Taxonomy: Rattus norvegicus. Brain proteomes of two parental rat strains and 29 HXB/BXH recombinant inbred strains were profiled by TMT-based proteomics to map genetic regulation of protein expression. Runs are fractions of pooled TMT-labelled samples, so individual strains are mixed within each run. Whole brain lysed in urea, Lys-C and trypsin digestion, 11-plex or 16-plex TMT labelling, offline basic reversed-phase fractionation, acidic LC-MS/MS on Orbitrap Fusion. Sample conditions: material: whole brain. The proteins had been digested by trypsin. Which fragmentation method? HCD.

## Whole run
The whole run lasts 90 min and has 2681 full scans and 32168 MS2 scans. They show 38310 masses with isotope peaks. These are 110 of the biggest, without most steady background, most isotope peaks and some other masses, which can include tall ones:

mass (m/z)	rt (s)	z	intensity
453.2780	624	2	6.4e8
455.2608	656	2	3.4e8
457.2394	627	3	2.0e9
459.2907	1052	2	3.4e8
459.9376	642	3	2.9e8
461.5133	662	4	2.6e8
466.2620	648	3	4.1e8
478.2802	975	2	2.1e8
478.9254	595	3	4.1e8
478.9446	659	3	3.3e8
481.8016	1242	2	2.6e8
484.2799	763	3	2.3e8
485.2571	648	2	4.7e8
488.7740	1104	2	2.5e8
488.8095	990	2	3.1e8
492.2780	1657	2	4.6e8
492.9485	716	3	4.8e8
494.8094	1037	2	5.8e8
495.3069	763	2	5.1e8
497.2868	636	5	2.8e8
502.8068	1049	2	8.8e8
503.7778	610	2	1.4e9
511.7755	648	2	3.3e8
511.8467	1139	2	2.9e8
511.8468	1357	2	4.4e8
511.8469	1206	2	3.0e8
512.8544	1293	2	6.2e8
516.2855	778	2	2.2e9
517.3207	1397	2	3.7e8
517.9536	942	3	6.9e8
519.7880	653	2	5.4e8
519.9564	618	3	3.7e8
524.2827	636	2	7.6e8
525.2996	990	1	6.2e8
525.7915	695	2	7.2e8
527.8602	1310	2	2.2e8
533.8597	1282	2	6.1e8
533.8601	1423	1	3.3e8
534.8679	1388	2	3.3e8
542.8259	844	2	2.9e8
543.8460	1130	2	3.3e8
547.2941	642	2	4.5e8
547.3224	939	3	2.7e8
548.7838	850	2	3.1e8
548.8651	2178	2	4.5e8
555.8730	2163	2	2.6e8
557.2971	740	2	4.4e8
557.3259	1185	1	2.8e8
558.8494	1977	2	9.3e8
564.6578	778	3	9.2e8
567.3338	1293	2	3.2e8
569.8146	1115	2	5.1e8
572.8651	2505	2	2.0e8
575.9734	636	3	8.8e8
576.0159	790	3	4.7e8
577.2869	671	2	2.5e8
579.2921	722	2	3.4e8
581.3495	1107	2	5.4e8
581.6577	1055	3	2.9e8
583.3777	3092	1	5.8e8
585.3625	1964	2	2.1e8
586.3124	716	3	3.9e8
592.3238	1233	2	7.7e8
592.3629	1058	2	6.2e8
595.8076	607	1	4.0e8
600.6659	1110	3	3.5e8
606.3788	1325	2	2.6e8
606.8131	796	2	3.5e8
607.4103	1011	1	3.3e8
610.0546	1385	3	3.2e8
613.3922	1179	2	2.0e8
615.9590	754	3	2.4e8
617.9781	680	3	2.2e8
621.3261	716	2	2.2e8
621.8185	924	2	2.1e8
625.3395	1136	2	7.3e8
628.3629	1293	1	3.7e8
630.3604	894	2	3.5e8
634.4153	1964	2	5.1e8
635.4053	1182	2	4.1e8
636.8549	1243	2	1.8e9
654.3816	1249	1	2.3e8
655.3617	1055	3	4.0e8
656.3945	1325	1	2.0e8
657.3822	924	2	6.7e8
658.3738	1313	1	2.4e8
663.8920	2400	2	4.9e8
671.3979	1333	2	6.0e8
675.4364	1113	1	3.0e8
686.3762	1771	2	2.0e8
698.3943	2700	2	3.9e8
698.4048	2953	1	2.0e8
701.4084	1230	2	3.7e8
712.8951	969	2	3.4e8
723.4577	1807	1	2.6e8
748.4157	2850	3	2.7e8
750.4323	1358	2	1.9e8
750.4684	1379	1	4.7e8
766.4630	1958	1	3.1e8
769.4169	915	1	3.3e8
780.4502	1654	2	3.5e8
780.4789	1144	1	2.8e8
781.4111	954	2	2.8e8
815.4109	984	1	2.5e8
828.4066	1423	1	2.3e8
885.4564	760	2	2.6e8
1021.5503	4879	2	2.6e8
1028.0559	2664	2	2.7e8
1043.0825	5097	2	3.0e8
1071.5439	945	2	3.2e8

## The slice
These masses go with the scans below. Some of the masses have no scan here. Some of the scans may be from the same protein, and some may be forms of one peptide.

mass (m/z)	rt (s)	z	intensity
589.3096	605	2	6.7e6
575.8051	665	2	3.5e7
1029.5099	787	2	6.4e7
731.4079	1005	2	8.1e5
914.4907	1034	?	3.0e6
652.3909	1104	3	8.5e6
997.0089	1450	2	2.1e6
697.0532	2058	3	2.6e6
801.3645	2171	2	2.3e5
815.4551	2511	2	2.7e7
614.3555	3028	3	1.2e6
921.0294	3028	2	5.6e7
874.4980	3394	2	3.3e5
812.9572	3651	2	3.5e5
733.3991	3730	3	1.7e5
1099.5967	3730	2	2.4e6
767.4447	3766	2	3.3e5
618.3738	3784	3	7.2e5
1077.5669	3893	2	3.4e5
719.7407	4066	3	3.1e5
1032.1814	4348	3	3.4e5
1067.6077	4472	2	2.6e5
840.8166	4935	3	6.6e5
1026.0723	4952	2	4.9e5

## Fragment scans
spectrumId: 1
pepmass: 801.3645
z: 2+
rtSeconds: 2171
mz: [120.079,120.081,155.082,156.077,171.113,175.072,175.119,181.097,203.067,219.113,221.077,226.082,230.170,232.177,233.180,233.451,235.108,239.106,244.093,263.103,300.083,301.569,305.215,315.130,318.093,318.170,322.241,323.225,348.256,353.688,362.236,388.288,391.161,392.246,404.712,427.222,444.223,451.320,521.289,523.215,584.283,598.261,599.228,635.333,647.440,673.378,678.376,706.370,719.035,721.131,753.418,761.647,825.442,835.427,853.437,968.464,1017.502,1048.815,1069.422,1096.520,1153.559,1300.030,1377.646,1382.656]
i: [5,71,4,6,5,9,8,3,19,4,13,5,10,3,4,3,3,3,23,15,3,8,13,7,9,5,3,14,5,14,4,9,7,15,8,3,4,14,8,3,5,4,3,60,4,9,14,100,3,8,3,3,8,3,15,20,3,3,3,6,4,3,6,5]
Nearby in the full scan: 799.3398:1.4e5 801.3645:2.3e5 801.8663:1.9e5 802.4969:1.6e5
Peak identities: 221.077 y2 +SD, 392.246 b1 +[TMTpro]-S, 521.289 b2 +E, 635.333 b3 +N, 706.370 b4 +A, 853.437 b5 +F, 968.464 b6 +D, 1096.520 b7 +Q, 203.067 y2-H2O, 318.093 y3-H2O, 835.427 b5-H2O, 678.376 a4, 825.442 a5, 171.113 int AV, 219.113 int AF, 226.082 int EN-H2O, 235.108 int FD-CO, 244.093 int EN, 263.103 int FD, 315.130 int ENA, 391.161 int FDQ, 120.081 imm F, 305.215 cleaved tag
Proposed peptides: {"[TMTpro]-SENAFDQAVDSD": "high, 99%"}
Source protein: Ectonucleoside triphosphate diphosphohydrolase 3 (Entpd3, A0A0G2K5S7)

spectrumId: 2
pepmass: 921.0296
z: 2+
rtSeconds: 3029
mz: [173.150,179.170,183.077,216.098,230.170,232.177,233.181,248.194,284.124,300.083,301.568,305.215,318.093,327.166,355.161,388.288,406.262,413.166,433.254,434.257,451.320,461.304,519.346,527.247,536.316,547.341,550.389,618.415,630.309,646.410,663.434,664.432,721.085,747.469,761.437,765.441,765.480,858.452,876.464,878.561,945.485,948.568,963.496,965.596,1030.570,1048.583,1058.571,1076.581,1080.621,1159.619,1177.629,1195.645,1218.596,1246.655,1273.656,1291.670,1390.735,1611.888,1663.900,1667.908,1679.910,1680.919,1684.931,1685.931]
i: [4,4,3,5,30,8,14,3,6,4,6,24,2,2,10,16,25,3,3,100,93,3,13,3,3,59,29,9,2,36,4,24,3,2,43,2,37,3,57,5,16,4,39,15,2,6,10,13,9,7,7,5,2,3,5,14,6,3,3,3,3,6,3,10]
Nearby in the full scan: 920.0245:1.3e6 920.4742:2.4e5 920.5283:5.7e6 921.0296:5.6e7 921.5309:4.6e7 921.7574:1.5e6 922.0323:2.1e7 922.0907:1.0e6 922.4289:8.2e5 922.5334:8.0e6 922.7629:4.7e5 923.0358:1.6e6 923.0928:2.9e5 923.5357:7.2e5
Peak identities: 451.320 y1 +K[TMTpro], 550.389 y2 +V, 664.432 y3 +N, 765.480 y4 +T, 878.561 y5 +I, 965.596 y6 +S, 1080.621 y7 +D, 1195.645 y8 +D, 434.257 b1 +[TMTpro]-E, 547.341 b2 +L, 646.410 b3 +V, 761.437 b4 +D, 876.464 b5 +D, 963.496 b6 +S, 1076.581 b7 +I, 1177.629 b8 +T, 1291.670 b9 +N, 1390.735 b10 +V, 747.469 y4-H2O, 948.568 y6-NH3, 858.452 b5-H2O, 945.485 b6-H2O, 1058.571 b7-H2O, 1159.619 b8-H2O, 1273.656 b9-H2O, 406.262 a1, 519.346 a2, 618.415 a3, 1048.583 a7, 216.098 int TN, 300.083 int DDS-H2O, 318.093 int DDS, 305.215 cleaved tag
Proposed peptides: {"[TMTpro]-ELVDDSITNVK[TMTpro]": "high, 99%"}
Source protein: Protein-L-isoaspartate(D-aspartate) O-methyltransferase (Pcmt1, P22062)

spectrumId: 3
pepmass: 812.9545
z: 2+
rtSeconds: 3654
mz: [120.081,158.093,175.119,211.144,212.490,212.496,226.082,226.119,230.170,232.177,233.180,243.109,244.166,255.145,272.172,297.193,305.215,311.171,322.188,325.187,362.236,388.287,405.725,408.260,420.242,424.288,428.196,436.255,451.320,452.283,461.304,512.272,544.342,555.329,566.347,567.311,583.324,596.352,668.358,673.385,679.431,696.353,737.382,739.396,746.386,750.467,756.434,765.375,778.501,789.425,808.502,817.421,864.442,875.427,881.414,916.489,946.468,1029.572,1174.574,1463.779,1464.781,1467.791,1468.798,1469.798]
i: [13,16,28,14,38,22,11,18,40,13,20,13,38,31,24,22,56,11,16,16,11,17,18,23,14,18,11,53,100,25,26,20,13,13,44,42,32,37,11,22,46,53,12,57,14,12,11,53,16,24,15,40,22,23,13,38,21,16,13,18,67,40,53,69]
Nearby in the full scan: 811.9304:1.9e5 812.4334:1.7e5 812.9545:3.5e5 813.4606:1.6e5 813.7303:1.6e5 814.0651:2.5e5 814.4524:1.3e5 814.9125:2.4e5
Peak identities: 451.320 y1 +K[TMTpro], 566.347 y2 +D, 679.431 y3 +L, 750.467 y4 +A, 436.255 b1 +[TMTpro]-M, 583.324 b2 +F, 746.386 b3 +Y, 875.427 b4 +E, 946.468 b5 +A, 1174.574 b7 +LD, 408.260 a1, 555.329 a2, 120.081 imm F, 305.215 cleaved tag
Proposed peptides: {"[TMTpro]-MFYEALDK[TMTpro]": "fairly high, 90%"}
Source protein: Long-chain-fatty-acid--CoA ligase ACSBG1 (Acsbg1, Q924N5)

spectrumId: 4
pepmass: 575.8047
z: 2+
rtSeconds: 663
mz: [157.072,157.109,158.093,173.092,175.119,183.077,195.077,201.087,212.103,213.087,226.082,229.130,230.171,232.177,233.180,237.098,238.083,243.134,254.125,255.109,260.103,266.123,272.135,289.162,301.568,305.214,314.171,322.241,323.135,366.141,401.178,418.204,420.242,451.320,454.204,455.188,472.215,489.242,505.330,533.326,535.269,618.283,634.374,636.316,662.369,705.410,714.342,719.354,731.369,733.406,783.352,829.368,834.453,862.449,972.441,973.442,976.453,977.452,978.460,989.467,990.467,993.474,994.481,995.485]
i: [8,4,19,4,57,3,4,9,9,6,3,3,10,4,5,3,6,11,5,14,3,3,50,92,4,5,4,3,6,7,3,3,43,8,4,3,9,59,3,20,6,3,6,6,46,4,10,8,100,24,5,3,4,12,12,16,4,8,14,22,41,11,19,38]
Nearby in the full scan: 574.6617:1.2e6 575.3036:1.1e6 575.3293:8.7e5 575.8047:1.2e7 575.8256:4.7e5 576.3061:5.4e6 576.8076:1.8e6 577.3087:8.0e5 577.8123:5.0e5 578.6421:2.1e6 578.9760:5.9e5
Peak identities: 175.119 y1 +R, 289.162 y2 +N, 418.204 y3 +E, 489.242 y4 +A, 618.283 y5 +E, 731.369 y6 +L, 420.242 b1 +[TMTpro]-D, 533.326 b2 +L, 662.369 b3 +E, 733.406 b4 +A, 862.449 b5 +E, 157.109 y1-H2O, 158.093 y1-NH3, 272.135 y2-NH3, 401.178 y3-NH3, 472.215 y4-NH3, 714.342 y6-NH3, 505.330 a2, 634.374 a3, 705.410 a4, 834.453 a5, 173.092 int EA-CO, 183.077 int EA-H2O, 201.087 int EA, 243.134 int LE, 314.171 int LEA, 305.214 cleaved tag
Proposed peptides: {"[TMTpro]-DLEAENR": "high, 99%"}
Source protein: RUN domain-containing protein 3A (Rundc3a, A6HJI8)

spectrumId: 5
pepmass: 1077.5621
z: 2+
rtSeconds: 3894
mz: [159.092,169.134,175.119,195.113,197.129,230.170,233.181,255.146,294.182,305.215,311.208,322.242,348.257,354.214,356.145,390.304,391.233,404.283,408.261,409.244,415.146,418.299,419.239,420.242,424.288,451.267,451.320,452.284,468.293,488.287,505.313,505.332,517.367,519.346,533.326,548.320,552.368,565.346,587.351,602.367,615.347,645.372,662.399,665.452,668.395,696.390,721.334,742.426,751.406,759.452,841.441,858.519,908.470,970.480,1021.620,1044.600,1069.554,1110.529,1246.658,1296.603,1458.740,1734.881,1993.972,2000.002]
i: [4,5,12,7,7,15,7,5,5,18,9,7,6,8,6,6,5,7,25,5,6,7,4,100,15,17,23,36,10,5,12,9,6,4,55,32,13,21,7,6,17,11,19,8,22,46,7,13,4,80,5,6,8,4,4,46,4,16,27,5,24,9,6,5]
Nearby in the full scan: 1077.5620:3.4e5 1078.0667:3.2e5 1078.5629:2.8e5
Peak identities: 175.119 y1 +R, 468.293 y4 +PPV, 565.346 y5 +P, 662.399 y6 +P, 759.452 y7 +P, 858.519 y8 +V, 1044.600 y9 +W, 1246.658 y11 +SD, 1458.740 y13 +PD, 1734.881 y15 +LY, 420.242 b1 +[TMTpro]-D, 533.326 b2 +L, 696.390 b3 +Y, 908.470 b5 +PD, 1110.529 b7 +SD, 1296.603 b8 +W, 354.214 y3-NH3, 451.267 y4-NH3, 548.320 y5-NH3, 645.372 y6-NH3, 742.426 y7-NH3, 505.332 a2, 668.395 a3, 169.134 int VP-CO, 195.113 int PP, 197.129 int VP, 294.182 int VPP, 391.233 int VPPP, 415.146 int PDSD, 488.287 int PPPPV, 159.092 imm W, 305.215 cleaved tag
Proposed peptides: {"[TMTpro]-DLYPDSDWVPPPPPVR": "high, 99%"}
Source protein: RNA-binding protein 15 (Rbm15, M0R3Z8)

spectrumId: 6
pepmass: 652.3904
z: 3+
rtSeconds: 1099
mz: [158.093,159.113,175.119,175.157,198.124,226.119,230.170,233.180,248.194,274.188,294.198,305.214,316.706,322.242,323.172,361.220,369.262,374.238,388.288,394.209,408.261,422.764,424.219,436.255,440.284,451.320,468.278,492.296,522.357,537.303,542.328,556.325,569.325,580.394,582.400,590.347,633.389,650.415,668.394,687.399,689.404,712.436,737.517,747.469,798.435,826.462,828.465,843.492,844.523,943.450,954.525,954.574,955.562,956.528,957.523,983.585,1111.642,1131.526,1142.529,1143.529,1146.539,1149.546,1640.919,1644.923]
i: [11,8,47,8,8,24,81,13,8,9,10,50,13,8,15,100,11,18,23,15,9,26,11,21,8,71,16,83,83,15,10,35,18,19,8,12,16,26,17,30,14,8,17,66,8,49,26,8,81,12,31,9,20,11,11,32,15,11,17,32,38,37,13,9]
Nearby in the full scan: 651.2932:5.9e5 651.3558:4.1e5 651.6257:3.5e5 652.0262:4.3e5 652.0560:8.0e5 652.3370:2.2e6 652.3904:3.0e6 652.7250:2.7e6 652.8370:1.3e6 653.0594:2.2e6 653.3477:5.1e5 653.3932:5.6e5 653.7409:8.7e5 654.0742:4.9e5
Peak identities: 451.320 y1 +K[TMTpro], 522.357 y2 +A, 650.415 y3 +Q, 747.469 y4 +P, 374.238 y4++, 844.523 y5 +P, 422.764 y5++, 737.517 b1 +[TMTpro]-K[TMTpro], 369.262 b1++, 983.585 b3 +MD, 492.296 b3++, 1111.642 b4 +Q, 556.325 b4++, 633.389 y3-NH3, 955.562 y6-NH3, 323.172 int QPP, 394.209 int PPQA, 305.214 cleaved tag
Proposed peptides: {"[TMTpro]-K[TMTpro]MDQPPQAK[TMTpro]": "high, 99%"}
Source protein: Heat shock 70 kDa protein 4 (Hspa4, O88600)

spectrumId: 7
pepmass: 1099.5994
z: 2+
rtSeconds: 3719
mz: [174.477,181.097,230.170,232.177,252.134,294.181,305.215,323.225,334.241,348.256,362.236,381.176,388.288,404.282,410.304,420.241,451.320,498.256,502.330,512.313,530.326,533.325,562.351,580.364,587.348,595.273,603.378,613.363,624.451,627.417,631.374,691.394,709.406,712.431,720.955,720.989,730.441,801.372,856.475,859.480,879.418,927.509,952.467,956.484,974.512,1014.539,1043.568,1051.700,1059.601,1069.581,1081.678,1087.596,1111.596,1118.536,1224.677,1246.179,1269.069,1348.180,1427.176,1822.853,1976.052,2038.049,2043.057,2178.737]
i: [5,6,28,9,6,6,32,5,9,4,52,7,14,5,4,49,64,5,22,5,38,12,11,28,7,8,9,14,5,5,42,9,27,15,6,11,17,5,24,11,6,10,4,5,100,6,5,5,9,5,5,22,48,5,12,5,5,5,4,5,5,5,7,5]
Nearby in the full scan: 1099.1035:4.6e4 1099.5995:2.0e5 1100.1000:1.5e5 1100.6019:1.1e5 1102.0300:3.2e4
Peak identities: 451.320 y1 +K[TMTpro], 580.364 y2 +E, 709.406 y3 +E, 856.475 y4 +F, 927.509 y5 +A, 1014.539 y6 +S, 1111.596 y7 +P, 1224.677 y8 +L, 362.236 b1 +[TMTpro]-G, 530.326 b3 +PA, 631.374 b4 +T, 730.441 b5 +V, 859.480 b6 +E, 974.512 b7 +D, 1087.596 b8 +L, 562.351 y2-H2O, 691.394 y3-H2O, 512.313 b3-H2O, 613.363 b4-H2O, 712.431 b5-H2O, 1069.581 b8-H2O, 334.241 a1, 502.330 a3, 603.378 a4, 1059.601 a8, 498.256 int PATVE, 305.215 cleaved tag
Proposed peptides: {"[TMTpro]-GPATVEDLPSAFEEK[TMTpro]": "high, 99%"}
Source protein: PDZ domain-containing protein GIPC1 (Gipc1, Q9Z254)

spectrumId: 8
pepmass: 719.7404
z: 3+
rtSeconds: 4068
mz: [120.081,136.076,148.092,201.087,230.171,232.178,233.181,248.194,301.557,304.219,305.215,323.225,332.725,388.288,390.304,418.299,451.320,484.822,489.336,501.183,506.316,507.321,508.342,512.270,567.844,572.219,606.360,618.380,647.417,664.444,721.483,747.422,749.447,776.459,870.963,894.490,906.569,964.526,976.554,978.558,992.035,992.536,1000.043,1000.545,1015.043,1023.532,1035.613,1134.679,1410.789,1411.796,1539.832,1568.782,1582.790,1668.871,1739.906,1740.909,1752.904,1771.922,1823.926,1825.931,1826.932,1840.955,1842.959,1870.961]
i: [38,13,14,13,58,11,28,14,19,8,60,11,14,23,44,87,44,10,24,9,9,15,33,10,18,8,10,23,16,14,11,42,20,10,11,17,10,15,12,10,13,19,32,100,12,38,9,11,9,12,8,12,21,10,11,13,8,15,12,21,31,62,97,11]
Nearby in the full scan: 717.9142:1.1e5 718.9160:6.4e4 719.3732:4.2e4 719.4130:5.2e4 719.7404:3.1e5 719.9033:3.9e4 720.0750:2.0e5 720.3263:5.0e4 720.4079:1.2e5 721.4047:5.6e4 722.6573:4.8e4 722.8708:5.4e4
Peak identities: 451.320 y1 +K[TMTpro], 508.342 y2 +G, 664.444 y3 +R, 332.725 y3++, 906.569 y5 +LE, 1035.613 y6 +E, 1134.679 y7 +V, 567.844 y7++, 1410.789 y9 +FE, 1539.832 y10 +E, 1668.871 y11 +E, 1739.906 y12 +A, 418.299 b1 +[TMTpro]-I, 489.336 b2 +A, 618.380 b3 +E, 747.422 b4 +E, 894.490 b5 +F, 1023.532 b6 +E, 647.417 y3-NH3, 776.459 y4-NH3, 390.304 a1, 120.081 imm F, 305.215 cleaved tag, 1411.796 y9 isotope, 1740.909 y12 isotope
Proposed peptides: {"[TMTpro]-IAEEFEVELERGK[TMTpro]": "high, 99%"}
Source protein: Pyruvate carboxylase, mitochondrial (Pc, P52873)

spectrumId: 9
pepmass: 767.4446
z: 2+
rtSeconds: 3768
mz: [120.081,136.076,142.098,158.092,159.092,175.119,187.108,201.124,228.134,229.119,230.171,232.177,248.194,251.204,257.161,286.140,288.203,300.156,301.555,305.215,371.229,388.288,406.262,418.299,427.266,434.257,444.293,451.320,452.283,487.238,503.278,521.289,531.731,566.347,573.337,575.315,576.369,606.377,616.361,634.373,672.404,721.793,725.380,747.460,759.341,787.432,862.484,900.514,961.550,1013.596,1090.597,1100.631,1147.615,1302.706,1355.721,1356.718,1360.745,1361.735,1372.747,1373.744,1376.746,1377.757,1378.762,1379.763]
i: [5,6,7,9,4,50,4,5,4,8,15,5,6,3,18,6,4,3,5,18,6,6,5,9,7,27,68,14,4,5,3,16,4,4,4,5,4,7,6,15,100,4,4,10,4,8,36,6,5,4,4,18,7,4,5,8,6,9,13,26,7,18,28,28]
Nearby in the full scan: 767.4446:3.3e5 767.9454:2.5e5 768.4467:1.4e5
Peak identities: 175.119 y1 +R, 444.293 y4 +GIV, 573.337 y5 +E, 672.404 y6 +V, 787.432 y7 +D, 900.514 y8 +I, 1013.596 y9 +I, 1100.631 y10 +S, 434.257 b1 +[TMTpro]-E, 521.289 b2 +S, 634.373 b3 +I, 747.460 b4 +I, 862.484 b5 +D, 961.550 b6 +V, 1090.597 b7 +E, 1147.615 b8 +G, 158.092 y1-NH3, 257.161 y2-NH3, 427.266 y4-NH3, 503.278 b2-H2O, 616.361 b3-H2O, 406.262 a1, 606.377 a3, 201.124 int SI, 229.119 int ID, 286.140 int VEG, 300.156 int EGI, 305.215 cleaved tag
Proposed peptides: {"[TMTpro]-ESIIDVEGIVR": "high, 99%"}
Source protein: Aspartate--tRNA ligase, cytoplasmic (Dars1, P15178)

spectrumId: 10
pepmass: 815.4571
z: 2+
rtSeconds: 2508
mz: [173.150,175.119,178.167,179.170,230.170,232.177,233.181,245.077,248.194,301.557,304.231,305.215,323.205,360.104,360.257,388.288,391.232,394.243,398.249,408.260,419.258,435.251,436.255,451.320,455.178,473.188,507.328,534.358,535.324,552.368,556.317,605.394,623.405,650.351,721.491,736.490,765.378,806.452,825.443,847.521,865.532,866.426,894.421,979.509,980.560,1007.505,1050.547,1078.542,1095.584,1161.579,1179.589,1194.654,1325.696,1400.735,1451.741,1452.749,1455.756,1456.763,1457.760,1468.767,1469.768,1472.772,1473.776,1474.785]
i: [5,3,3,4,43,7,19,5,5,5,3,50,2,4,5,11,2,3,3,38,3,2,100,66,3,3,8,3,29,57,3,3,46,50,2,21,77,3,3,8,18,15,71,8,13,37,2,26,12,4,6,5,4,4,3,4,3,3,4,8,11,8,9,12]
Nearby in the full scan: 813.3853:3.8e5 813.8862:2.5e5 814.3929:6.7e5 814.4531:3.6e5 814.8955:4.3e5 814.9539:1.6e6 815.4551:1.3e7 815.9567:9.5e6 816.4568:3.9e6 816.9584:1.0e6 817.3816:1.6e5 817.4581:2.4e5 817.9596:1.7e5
Peak identities: 451.320 y1 +K[TMTpro], 552.368 y2 +T, 623.405 y3 +A, 736.490 y4 +L, 865.532 y5 +E, 980.560 y6 +D, 1095.584 y7 +D, 1194.654 y8 +V, 436.255 b1 +[TMTpro]-M, 535.324 b2 +V, 650.351 b3 +D, 765.378 b4 +D, 894.421 b5 +E, 1007.505 b6 +L, 1078.542 b7 +A, 1179.589 b8 +T, 534.358 y2-H2O, 605.394 y3-H2O, 847.521 y5-H2O, 1161.579 b8-H2O, 408.260 a1, 507.328 a2, 866.426 a5, 979.509 a6, 1050.547 a7, 806.452 parent-H2O++, 245.077 int DE, 360.104 int DDE, 473.188 int DDEL, 305.215 cleaved tag
Proposed peptides: {"[TMTpro]-MVDDELATK[TMTpro]": "high, 99%"}
Source protein: Ac1164 (Pdhx, Q7TQ85)

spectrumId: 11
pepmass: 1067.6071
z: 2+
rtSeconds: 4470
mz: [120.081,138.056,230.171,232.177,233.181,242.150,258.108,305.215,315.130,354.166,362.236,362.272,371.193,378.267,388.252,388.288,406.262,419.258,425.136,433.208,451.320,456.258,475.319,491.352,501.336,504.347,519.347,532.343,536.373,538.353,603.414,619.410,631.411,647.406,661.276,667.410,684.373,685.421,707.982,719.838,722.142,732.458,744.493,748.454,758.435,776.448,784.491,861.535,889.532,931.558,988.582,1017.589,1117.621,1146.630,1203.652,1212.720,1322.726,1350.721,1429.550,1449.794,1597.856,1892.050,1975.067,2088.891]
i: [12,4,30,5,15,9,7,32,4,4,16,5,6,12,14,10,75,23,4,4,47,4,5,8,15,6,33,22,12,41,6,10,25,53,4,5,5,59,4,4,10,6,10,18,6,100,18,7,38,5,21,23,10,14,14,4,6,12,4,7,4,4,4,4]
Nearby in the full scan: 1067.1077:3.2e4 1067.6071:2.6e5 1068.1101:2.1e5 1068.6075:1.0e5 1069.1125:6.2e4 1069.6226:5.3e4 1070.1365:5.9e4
Peak identities: 451.320 y1 +K[TMTpro], 538.353 y2 +S, 685.421 y3 +F, 784.491 y4 +V, 931.558 y5 +F, 988.582 y6 +G, 1117.621 y7 +E, 406.262 b1 +[TMTpro]-T, 519.347 b2 +L, 647.406 b3 +Q, 776.448 b4 +E, 889.532 b5 +I, 1017.589 b6 +Q, 1146.630 b7 +E, 1203.652 b8 +G, 1350.721 b9 +F, 1449.794 b10 +V, 667.410 y3-H2O, 1597.856 y11-H2O, 501.336 b2-H2O, 758.435 b4-H2O, 378.267 a1, 491.352 a2, 619.410 a3, 748.454 a4, 861.535 a5, 1322.726 a9, 242.150 int LQ, 258.108 int QE, 315.130 int QEG, 371.193 int LQE, 433.208 int EGFV, 120.081 imm F, 305.215 cleaved tag
Proposed peptides: {"[TMTpro]-TLQEIQEGFVFSK[TMTpro]": "high, 99%"}
Source protein: Lysosomal-trafficking regulator (Lyst, A0A8I6B436)

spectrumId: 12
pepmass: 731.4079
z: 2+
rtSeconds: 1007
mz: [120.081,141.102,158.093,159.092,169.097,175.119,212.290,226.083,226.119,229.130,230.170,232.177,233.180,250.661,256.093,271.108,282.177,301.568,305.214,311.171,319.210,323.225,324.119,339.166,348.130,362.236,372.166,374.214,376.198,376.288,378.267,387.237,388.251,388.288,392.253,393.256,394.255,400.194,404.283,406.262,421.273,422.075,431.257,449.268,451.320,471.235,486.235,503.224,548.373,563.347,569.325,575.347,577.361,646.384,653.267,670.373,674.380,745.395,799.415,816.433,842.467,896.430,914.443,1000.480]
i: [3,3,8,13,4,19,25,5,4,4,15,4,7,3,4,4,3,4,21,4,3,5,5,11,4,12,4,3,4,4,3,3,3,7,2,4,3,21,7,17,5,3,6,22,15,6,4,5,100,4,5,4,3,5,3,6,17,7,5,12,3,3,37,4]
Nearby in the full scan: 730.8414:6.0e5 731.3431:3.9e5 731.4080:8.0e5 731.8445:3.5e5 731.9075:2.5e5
Peak identities: 451.320 y1 +K[TMTpro], 548.373 y2 +P, 406.262 b1 +[TMTpro]-T, 569.325 b2 +Y, 670.373 b3 +T, 799.415 b4 +E, 914.443 b5 +D, 896.430 b5-H2O, 378.267 a1, 305.214 cleaved tag
Proposed peptides: {"[TMTpro]-TYTEDPK[TMTpro]": "high, 98%"}
Source protein: Intraflagellar transport protein 140 homolog (Ift140, F1LY69)

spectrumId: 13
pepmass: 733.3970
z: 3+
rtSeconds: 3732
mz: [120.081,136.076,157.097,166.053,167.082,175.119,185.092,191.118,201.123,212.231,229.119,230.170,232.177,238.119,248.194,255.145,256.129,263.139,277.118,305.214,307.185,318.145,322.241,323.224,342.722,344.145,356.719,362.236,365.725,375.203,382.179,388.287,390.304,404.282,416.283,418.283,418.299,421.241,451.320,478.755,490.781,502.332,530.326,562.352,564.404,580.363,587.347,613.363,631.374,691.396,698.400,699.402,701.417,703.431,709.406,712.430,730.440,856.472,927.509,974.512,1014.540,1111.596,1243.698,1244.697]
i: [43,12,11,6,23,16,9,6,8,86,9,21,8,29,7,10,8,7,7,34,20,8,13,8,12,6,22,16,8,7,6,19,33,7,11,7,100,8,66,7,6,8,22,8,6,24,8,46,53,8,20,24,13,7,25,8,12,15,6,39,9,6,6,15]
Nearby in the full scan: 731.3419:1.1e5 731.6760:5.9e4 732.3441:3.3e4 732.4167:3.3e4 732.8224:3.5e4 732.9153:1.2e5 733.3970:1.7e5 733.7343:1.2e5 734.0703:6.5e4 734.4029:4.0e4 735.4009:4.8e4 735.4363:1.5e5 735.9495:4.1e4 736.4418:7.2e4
Same neutral mass as scan 7, at another charge and at about the same time. The peaks in common include that scan's b7, y1, y2, y3, y4, y5, y6 and y7.
Peak identities: 451.320 y1 +K[TMTpro], 580.363 y2 +E, 709.406 y3 +E, 856.472 y4 +F, 927.509 y5 +A, 1014.540 y6 +S, 1111.596 y7 +P, 362.236 b1 +[TMTpro]-G, 530.326 b3 +PA, 631.374 b4 +T, 730.440 b5 +V, 974.512 b7 +ED, 562.352 y2-H2O, 691.396 y3-H2O, 613.363 b4-H2O, 712.430 b5-H2O, 502.332 a3, 238.119 int PSA-H2O, 256.129 int PSA, 344.145 int VED, 120.081 imm F, 305.214 cleaved tag
Proposed peptides: {"[TMTpro]-GPATVEDLPSAFEEK[TMTpro]": "high, 99%"}
Source protein: PDZ domain-containing protein GIPC1 (Gipc1, Q9Z254)

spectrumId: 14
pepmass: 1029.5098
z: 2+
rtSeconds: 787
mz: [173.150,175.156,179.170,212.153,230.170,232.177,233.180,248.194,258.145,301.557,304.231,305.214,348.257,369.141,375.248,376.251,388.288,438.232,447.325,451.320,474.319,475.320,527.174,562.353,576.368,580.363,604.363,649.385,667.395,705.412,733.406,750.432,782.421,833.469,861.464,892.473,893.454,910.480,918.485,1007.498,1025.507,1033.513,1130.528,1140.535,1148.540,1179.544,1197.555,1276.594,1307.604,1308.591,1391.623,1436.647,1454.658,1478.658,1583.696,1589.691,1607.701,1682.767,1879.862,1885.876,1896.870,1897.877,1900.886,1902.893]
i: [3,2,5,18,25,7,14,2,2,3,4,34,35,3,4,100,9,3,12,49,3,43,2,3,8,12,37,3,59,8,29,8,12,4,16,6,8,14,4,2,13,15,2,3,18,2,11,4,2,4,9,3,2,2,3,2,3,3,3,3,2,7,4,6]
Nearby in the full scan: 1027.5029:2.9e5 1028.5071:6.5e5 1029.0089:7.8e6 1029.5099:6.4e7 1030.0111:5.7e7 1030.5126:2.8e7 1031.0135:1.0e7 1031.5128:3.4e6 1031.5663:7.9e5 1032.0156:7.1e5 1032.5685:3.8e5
Peak identities: 451.320 y1 +K[TMTpro], 580.363 y2 +E, 667.395 y3 +S, 782.421 y4 +D, 910.480 y5 +Q, 1025.507 y6 +D, 1140.535 y7 +D, 1197.555 y8 +G, 1454.658 y10 +EQ, 1583.696 y11 +E, 1682.767 y12 +V, 376.251 b1 +[TMTpro]-A, 475.320 b2 +V, 604.363 b3 +E, 733.406 b4 +E, 861.464 b5 +Q, 918.485 b6 +G, 1033.513 b7 +D, 1148.540 b8 +D, 1276.594 b9 +Q, 1391.623 b10 +D, 1478.658 b11 +S, 1607.701 b12 +E, 562.353 y2-H2O, 649.385 y3-H2O, 892.473 y5-H2O, 893.454 y5-NH3, 1007.498 y6-H2O, 1179.544 y8-H2O, 1307.604 y9-H2O, 1308.591 y9-NH3, 1436.647 y10-H2O, 1130.528 b8-H2O, 1589.691 b12-H2O, 348.257 a1, 447.325 a2, 576.368 a3, 705.412 a4, 833.469 a5, 305.214 cleaved tag
Proposed peptides: {"[TMTpro]-AVEEQGDDQDSEK[TMTpro]": "high, 99%"}
Source protein: Heterogeneous nuclear ribonucleoprotein U-like 2 (Hnrnpul2, D4ABT8)

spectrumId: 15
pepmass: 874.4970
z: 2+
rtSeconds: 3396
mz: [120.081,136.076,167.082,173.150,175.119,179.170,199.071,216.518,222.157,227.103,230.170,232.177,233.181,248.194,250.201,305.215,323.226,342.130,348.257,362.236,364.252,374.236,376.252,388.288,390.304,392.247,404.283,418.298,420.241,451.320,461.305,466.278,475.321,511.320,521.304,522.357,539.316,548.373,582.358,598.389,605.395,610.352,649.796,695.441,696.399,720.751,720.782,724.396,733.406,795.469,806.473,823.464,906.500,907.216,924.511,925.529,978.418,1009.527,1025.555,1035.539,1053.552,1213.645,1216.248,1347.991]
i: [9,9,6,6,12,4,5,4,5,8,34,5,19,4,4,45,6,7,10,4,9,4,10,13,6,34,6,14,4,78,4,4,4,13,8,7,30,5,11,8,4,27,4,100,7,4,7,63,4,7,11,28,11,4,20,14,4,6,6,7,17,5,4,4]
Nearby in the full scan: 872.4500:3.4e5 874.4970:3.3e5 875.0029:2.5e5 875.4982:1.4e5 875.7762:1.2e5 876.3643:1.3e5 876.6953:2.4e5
Peak identities: 451.320 y1 +K[TMTpro], 598.389 y2 +F, 695.441 y3 +P, 925.529 y5 +TE, 392.247 b1 +[TMTpro]-S, 539.316 b2 +F, 610.352 b3 +A, 724.396 b4 +N, 823.464 b5 +V, 924.511 b6 +T, 1053.552 b7 +E, 806.473 y4-H2O, 521.304 b2-H2O, 906.500 b6-H2O, 1035.539 b7-H2O, 364.252 a1, 511.320 a2, 582.358 a3, 696.399 a4, 795.469 a5, 1025.555 a7, 227.103 int EP, 120.081 imm F, 305.215 cleaved tag
Proposed peptides: {"[TMTpro]-SFANVTEPFK[TMTpro]": "high, 99%"}
Source protein: Protein-glucosylgalactosylhydroxylysine glucosidase (Pgghg, A6HXL9)

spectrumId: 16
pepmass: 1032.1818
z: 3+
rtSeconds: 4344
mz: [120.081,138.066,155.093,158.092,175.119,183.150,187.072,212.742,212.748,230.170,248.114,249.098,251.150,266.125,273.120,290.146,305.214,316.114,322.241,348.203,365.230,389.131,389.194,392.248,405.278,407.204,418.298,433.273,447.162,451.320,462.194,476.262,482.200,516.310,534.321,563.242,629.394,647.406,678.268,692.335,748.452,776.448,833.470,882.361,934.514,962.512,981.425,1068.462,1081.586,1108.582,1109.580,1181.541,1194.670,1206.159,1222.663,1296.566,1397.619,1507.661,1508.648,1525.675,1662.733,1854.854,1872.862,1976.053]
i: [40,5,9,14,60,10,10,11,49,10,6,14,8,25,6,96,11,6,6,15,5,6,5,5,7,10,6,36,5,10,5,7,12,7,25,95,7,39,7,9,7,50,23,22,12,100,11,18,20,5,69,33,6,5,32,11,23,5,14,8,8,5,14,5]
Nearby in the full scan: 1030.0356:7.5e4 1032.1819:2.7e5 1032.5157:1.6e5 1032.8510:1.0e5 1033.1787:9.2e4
Peak identities: 175.119 y1 +R, 290.146 y2 +D, 462.194 y4 +GD, 563.242 y5 +T, 678.268 y6 +D, 882.361 y8 +GF, 981.425 y9 +V, 1068.462 y10 +S, 1181.541 y11 +L, 1296.566 y12 +D, 1397.619 y13 +T, 1525.675 y14 +Q, 1662.733 y15 +H, 1872.862 y17 +PL, 433.273 b1 +[TMTpro]-Q, 534.321 b2 +T, 647.406 b3 +L, 776.448 b4 +E, 833.470 b5 +G, 962.512 b6 +E, 1109.580 b7 +F, 1222.663 b8 +I, 158.092 y1-NH3, 273.120 y2-NH3, 1507.661 y14-H2O, 1508.648 y14-NH3, 1854.854 y17-H2O, 516.310 b2-H2O, 629.394 b3-H2O, 405.278 a1, 748.452 a4, 934.514 a6, 1081.586 a7, 1194.670 a8, 187.072 int EG, 251.150 int LH, 266.125 int HQ, 316.114 int EGE, 348.203 int PLH, 389.131 int DTGD, 476.262 int PLHQ, 482.200 int HQTD, 692.335 int PLHQTD, 120.081 imm F, 305.214 cleaved tag
Proposed peptides: {"[TMTpro]-QTLEGEFIPLHQTDLSVGFDTGDDR": "high, 99%"}
Source protein: G protein-activated inward rectifier potassium channel 3 (Kcnj9, Q63511)

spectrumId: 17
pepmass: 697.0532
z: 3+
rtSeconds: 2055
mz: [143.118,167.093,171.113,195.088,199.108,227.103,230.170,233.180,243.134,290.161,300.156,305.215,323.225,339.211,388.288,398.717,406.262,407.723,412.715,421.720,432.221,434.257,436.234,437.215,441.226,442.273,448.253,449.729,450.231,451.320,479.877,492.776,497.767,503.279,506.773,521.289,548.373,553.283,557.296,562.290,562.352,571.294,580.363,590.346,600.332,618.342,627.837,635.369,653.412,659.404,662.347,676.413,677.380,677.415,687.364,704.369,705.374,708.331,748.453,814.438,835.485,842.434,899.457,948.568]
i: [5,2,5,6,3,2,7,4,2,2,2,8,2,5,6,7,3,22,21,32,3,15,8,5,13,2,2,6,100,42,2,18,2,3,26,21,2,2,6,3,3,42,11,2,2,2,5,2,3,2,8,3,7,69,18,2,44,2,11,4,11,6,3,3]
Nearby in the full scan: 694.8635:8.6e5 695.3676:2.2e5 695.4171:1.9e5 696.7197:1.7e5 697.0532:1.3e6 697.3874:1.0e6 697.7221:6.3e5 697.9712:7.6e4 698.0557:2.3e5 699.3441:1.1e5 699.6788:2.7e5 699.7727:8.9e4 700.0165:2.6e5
Peak identities: 451.320 y1 +K[TMTpro], 580.363 y2 +E, 677.415 y3 +P, 339.211 y3++, 748.453 y4 +A, 835.485 y5 +S, 948.568 y6 +L, 434.257 b1 +[TMTpro]-E, 521.289 b2 +S, 618.342 b3 +P, 705.374 b4 +S, 842.434 b5 +H, 421.720 b5++, 899.457 b6 +G, 450.231 b6++, 506.773 b7++ +L, 571.294 b8++ +E, 627.837 b9++ +L, 562.352 y2-H2O, 659.404 y3-H2O, 503.279 b2-H2O, 600.332 b3-H2O, 687.364 b4-H2O, 412.715 b5-H2O++, 441.226 b6-H2O++, 497.767 b7-H2O++, 562.290 b8-H2O++, 662.347 b10-H2O++, 406.262 a1, 590.346 a3, 677.380 a4, 814.438 a5, 143.118 int GL-CO, 167.093 int HG-CO, 171.113 int GL, 195.088 int HG, 199.108 int PE-CO, 227.103 int PE, 243.134 int LE, 300.156 int GLE, 437.215 int HGLE, 305.215 cleaved tag
Proposed peptides: {"[TMTpro]-ESPSHGLELSAPEK[TMTpro]": "high, 99%"}
Source protein: Long-chain-fatty-acid--CoA ligase ACSBG1 (Acsbg1, Q924N5)

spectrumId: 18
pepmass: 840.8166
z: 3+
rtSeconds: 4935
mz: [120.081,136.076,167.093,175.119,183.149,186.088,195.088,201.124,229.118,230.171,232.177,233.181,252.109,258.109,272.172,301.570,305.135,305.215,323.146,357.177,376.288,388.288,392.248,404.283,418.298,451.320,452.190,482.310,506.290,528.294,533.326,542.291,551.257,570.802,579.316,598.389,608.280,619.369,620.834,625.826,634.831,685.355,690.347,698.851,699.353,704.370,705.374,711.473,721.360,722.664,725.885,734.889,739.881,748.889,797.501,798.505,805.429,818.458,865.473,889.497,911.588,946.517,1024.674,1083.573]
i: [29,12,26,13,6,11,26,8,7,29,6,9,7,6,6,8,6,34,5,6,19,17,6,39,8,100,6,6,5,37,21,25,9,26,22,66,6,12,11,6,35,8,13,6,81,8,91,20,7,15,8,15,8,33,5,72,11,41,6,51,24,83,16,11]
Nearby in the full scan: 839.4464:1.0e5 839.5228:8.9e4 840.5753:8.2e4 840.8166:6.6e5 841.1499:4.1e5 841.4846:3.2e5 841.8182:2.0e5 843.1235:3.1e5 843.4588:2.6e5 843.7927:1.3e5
Peak identities: 451.320 y1 +K[TMTpro], 598.389 y2 +F, 711.473 y3 +L, 798.505 y4 +S, 911.588 y5 +I, 1024.674 y6 +L, 404.283 b1 +[TMTpro]-V, 533.326 b2 +E, 705.374 b4 +GD, 818.458 b5 +L, 889.497 b6 +A, 946.517 b7 +G, 1083.573 b8 +H, 542.291 b8++, 570.802 b9++ +G, 634.831 b10++ +Q, 699.353 b11++ +E, 748.889 b12++ +V, 805.429 b13++ +L, 625.826 b10-H2O++, 690.347 b11-H2O++, 739.881 b12-H2O++, 376.288 a1, 167.093 int GH-CO, 186.088 int GQ, 195.088 int GH, 201.124 int IS, 229.118 int DL, 252.109 int GHG, 258.109 int QE, 323.146 int HGQ, 357.177 int QEV, 452.190 int HGQE, 120.081 imm F, 305.215 cleaved tag
Proposed peptides: {"[TMTpro]-VEGDLAGHGQEVLISLFK[TMTpro]": "high, 99%"}
Source protein: Myoglobin (Mb, Q9QZ76)

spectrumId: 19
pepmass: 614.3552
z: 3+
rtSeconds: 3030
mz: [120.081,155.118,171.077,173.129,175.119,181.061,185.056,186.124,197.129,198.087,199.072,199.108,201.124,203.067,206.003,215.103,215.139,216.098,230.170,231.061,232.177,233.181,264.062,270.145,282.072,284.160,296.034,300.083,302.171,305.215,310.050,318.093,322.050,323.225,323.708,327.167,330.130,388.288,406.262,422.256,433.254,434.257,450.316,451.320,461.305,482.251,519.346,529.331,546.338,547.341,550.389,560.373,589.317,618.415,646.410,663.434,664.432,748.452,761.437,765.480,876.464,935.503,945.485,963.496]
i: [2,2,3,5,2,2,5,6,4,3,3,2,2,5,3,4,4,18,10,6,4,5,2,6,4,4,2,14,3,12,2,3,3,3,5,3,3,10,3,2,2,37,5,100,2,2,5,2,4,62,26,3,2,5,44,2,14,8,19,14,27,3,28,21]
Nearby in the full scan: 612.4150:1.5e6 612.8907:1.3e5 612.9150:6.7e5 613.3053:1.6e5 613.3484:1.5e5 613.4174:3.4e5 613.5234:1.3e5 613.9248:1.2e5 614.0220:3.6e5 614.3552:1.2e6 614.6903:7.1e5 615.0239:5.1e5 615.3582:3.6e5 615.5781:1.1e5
The same neutral mass as scan 2, at another charge and at about the same time. The peaks in common include that scan's b3, b4, b5, b6, y1, y2, y3 and y4.
Peak identities: 451.320 y1 +K[TMTpro], 550.389 y2 +V, 664.432 y3 +N, 765.480 y4 +T, 434.257 b1 +[TMTpro]-E, 547.341 b2 +L, 646.410 b3 +V, 761.437 b4 +D, 876.464 b5 +D, 963.496 b6 +S, 748.452 y4-NH3, 529.331 b2-H2O, 945.485 b6-H2O, 406.262 a1, 519.346 a2, 618.415 a3, 935.503 a6, 173.129 int SI-CO, 185.056 int DS-H2O, 197.129 int IT-H2O, 198.087 int TN-H2O, 201.124 int SI, 203.067 int DS, 215.103 int VD, 215.139 int IT, 216.098 int TN, 231.061 int DD, 284.160 int SIT-H2O, 300.083 int DDS-H2O, 302.171 int SIT, 318.093 int DDS, 330.130 int VDD, 305.215 cleaved tag
Proposed peptides: {"[TMTpro]-ELVDDSITNVK[TMTpro]": "high, 99%"}
Source protein: Protein-L-isoaspartate(D-aspartate) O-methyltransferase (Pcmt1, P22062)

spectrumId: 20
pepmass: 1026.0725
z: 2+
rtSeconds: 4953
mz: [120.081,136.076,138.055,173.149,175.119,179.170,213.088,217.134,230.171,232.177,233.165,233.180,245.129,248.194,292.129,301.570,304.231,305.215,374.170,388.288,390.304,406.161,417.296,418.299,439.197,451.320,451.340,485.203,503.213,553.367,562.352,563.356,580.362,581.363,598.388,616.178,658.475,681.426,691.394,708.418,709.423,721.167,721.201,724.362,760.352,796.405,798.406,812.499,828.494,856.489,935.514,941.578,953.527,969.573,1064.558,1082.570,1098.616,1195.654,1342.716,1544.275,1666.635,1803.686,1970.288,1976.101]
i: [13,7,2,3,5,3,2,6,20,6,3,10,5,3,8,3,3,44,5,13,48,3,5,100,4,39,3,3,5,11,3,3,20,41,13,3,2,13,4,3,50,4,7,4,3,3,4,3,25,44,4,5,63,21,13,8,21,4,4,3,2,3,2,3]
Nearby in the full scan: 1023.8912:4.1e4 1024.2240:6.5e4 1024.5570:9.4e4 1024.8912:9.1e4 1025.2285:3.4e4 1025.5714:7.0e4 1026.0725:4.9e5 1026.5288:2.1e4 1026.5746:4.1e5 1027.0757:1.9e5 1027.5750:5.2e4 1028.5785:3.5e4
Peak identities: 451.320 y1 +K[TMTpro], 580.362 y2 +E, 953.527 y5 +PFE, 1082.570 y6 +E, 418.299 b1 +[TMTpro]-L, 581.363 b2 +Y, 709.423 b3 +Q, 856.489 b4 +F, 969.573 b5 +I, 1098.616 b6 +E, 562.352 y2-H2O, 691.394 y3-H2O, 935.514 y5-H2O, 1064.558 y6-H2O, 563.356 b2-H2O, 390.304 a1, 553.367 a2, 681.426 a3, 828.494 a4, 941.578 a5, 217.134 int PF-CO, 245.129 int PF, 292.129 int YQ, 374.170 int EPF, 406.161 int FEE, 439.197 int YQF, 503.213 int EPFE, 120.081 imm F, 136.076 imm Y, 305.215 cleaved tag
Proposed peptides: {"[TMTpro]-LYQFIEPFEEK[TMTpro]": "high, 99%"}
Source protein: CCR4-NOT transcription complex subunit 10 (Cnot10, Q5XIA4)

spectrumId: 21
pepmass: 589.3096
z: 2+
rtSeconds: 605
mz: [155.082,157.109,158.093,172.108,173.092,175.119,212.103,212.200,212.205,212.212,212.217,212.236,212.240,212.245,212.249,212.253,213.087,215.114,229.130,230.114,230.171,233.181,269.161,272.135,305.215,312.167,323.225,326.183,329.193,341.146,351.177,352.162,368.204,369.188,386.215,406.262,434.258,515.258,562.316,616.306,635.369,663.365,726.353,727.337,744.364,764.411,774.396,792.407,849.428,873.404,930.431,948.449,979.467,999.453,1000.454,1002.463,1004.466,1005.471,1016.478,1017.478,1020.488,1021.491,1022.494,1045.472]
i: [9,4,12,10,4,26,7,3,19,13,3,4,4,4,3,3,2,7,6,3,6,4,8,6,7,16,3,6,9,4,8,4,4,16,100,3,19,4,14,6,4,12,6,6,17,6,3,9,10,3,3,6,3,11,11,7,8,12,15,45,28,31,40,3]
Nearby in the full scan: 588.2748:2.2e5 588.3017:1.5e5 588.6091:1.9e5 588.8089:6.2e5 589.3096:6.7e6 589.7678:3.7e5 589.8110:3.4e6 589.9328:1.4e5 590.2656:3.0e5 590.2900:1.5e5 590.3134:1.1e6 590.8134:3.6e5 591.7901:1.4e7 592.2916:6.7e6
Peak identities: 175.119 y1 +R, 329.193 y3 +PG, 386.215 y4 +G, 515.258 y5 +E, 616.306 y6 +T, 744.364 y7 +Q, 434.258 b1 +[TMTpro]-E, 562.316 b2 +Q, 663.365 b3 +T, 792.407 b4 +E, 849.428 b5 +G, 157.109 y1-H2O, 158.093 y1-NH3, 215.114 y2-NH3, 312.167 y3-NH3, 368.204 y4-H2O, 369.188 y4-NH3, 726.353 y7-H2O, 727.337 y7-NH3, 774.396 b4-H2O, 406.262 a1, 635.369 a3, 764.411 a4, 155.082 int GP, 212.103 int GPG, 230.114 int QT, 341.146 int EGPG, 305.215 cleaved tag
Proposed peptides: {"[TMTpro]-EQTEGPGR": "high, 99%"}
Source protein: Uncharacterized protein C6orf47 homolog (G4, Q6MG51)

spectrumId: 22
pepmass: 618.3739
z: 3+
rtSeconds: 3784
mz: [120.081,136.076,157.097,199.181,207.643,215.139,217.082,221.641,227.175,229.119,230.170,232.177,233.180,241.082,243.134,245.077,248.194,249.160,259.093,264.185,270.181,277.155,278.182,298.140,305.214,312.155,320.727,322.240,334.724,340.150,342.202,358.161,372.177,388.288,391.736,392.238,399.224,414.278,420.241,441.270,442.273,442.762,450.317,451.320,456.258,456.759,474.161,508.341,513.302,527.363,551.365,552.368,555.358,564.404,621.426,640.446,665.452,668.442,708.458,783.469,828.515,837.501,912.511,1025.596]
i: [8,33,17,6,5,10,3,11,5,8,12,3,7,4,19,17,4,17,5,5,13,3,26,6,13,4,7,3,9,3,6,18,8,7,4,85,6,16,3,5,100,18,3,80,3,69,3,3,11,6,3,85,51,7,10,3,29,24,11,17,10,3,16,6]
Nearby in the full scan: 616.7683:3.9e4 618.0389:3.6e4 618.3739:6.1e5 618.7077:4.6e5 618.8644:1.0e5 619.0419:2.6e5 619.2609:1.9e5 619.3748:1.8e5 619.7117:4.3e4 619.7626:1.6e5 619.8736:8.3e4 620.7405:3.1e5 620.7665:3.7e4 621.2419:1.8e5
Peak identities: 451.320 y1 +K[TMTpro], 552.368 y2 +T, 665.452 y3 +I, 828.515 y4 +Y, 442.273 b1 +[TMTpro]-H, 221.641 b1++, 555.358 b2 +L, 278.182 b2++, 668.442 b3 +L, 334.724 b3++, 783.469 b4 +D, 392.238 b4++, 912.511 b5 +E, 456.759 b5++, 1025.596 b6 +L, 513.302 b6++, 414.278 a1, 527.363 a2, 640.446 a3, 199.181 int LL-CO, 215.139 int IT, 217.082 int DE-CO, 227.175 int LL, 229.119 int LD, 243.134 int EL, 245.077 int DE, 249.160 int LY-CO, 277.155 int LY, 340.150 int LDE-H2O, 342.202 int LLD, 358.161 int LDE, 136.076 imm Y, 305.214 cleaved tag
Proposed peptides: {"[TMTpro]-HLLDELYITK[TMTpro]": "high, 99%"}
Source protein: DDHD domain containing 1 (Ddhd1, A0A8I5ZSB2)

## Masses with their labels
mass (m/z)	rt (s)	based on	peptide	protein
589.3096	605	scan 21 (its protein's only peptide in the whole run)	[TMTpro]-EQTEGPGR	G4 (rests on one peptide)
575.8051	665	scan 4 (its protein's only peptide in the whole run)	[TMTpro]-DLEAENR	Rundc3a (rests on one peptide)
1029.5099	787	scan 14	[TMTpro]-AVEEQGDDQDSEK[TMTpro]	Hnrnpul2
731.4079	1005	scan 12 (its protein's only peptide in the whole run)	[TMTpro]-TYTEDPK[TMTpro]	Ift140 (rests on one peptide)
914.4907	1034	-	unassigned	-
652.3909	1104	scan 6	[TMTpro]-K[TMTpro]MDQPPQAK[TMTpro]	Hspa4
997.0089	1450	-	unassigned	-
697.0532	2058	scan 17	[TMTpro]-ESPSHGLELSAPEK[TMTpro]	Acsbg1
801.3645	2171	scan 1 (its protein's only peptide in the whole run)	[TMTpro]-SENAFDQAVDSD	Entpd3 (rests on one peptide)
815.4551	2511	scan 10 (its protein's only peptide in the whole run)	[TMTpro]-MVDDELATK[TMTpro]	Pdhx (rests on one peptide)
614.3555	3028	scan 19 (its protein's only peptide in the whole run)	[TMTpro]-ELVDDSITNVK[TMTpro]	Pcmt1 (rests on one peptide)
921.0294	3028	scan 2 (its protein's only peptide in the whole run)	[TMTpro]-ELVDDSITNVK[TMTpro]	Pcmt1 (rests on one peptide)
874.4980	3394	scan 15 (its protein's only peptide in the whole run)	[TMTpro]-SFANVTEPFK[TMTpro]	Pgghg (rests on one peptide)
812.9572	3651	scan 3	[TMTpro]-MFYEALDK[TMTpro]	Acsbg1
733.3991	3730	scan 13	[TMTpro]-GPATVEDLPSAFEEK[TMTpro]	Gipc1
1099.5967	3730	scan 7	[TMTpro]-GPATVEDLPSAFEEK[TMTpro]	Gipc1
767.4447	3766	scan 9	[TMTpro]-ESIIDVEGIVR	Dars1
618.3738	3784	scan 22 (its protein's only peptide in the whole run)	[TMTpro]-HLLDELYITK[TMTpro]	Ddhd1 (rests on one peptide)
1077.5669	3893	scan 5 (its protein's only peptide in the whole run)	[TMTpro]-DLYPDSDWVPPPPPVR	Rbm15 (rests on one peptide)
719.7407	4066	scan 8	[TMTpro]-IAEEFEVELERGK[TMTpro]	Pc
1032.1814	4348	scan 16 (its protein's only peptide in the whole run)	[TMTpro]-QTLEGEFIPLHQTDLSVGFDTGDDR	Kcnj9 (rests on one peptide)
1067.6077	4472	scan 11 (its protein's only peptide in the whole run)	[TMTpro]-TLQEIQEGFVFSK[TMTpro]	Lyst (rests on one peptide)
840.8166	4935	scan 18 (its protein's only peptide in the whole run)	[TMTpro]-VEGDLAGHGQEVLISLFK[TMTpro]	Mb (rests on one peptide)
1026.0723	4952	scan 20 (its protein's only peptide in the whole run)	[TMTpro]-LYQFIEPFEEK[TMTpro]	Cnot10 (rests on one peptide)

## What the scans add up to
- Scans 3 and 17: 2 peptides of Long-chain-fatty-acid--CoA ligase ACSBG1 (Acsbg1, Q924N5). These scans cover residues 52-65 and 105-112 of its 721 residues.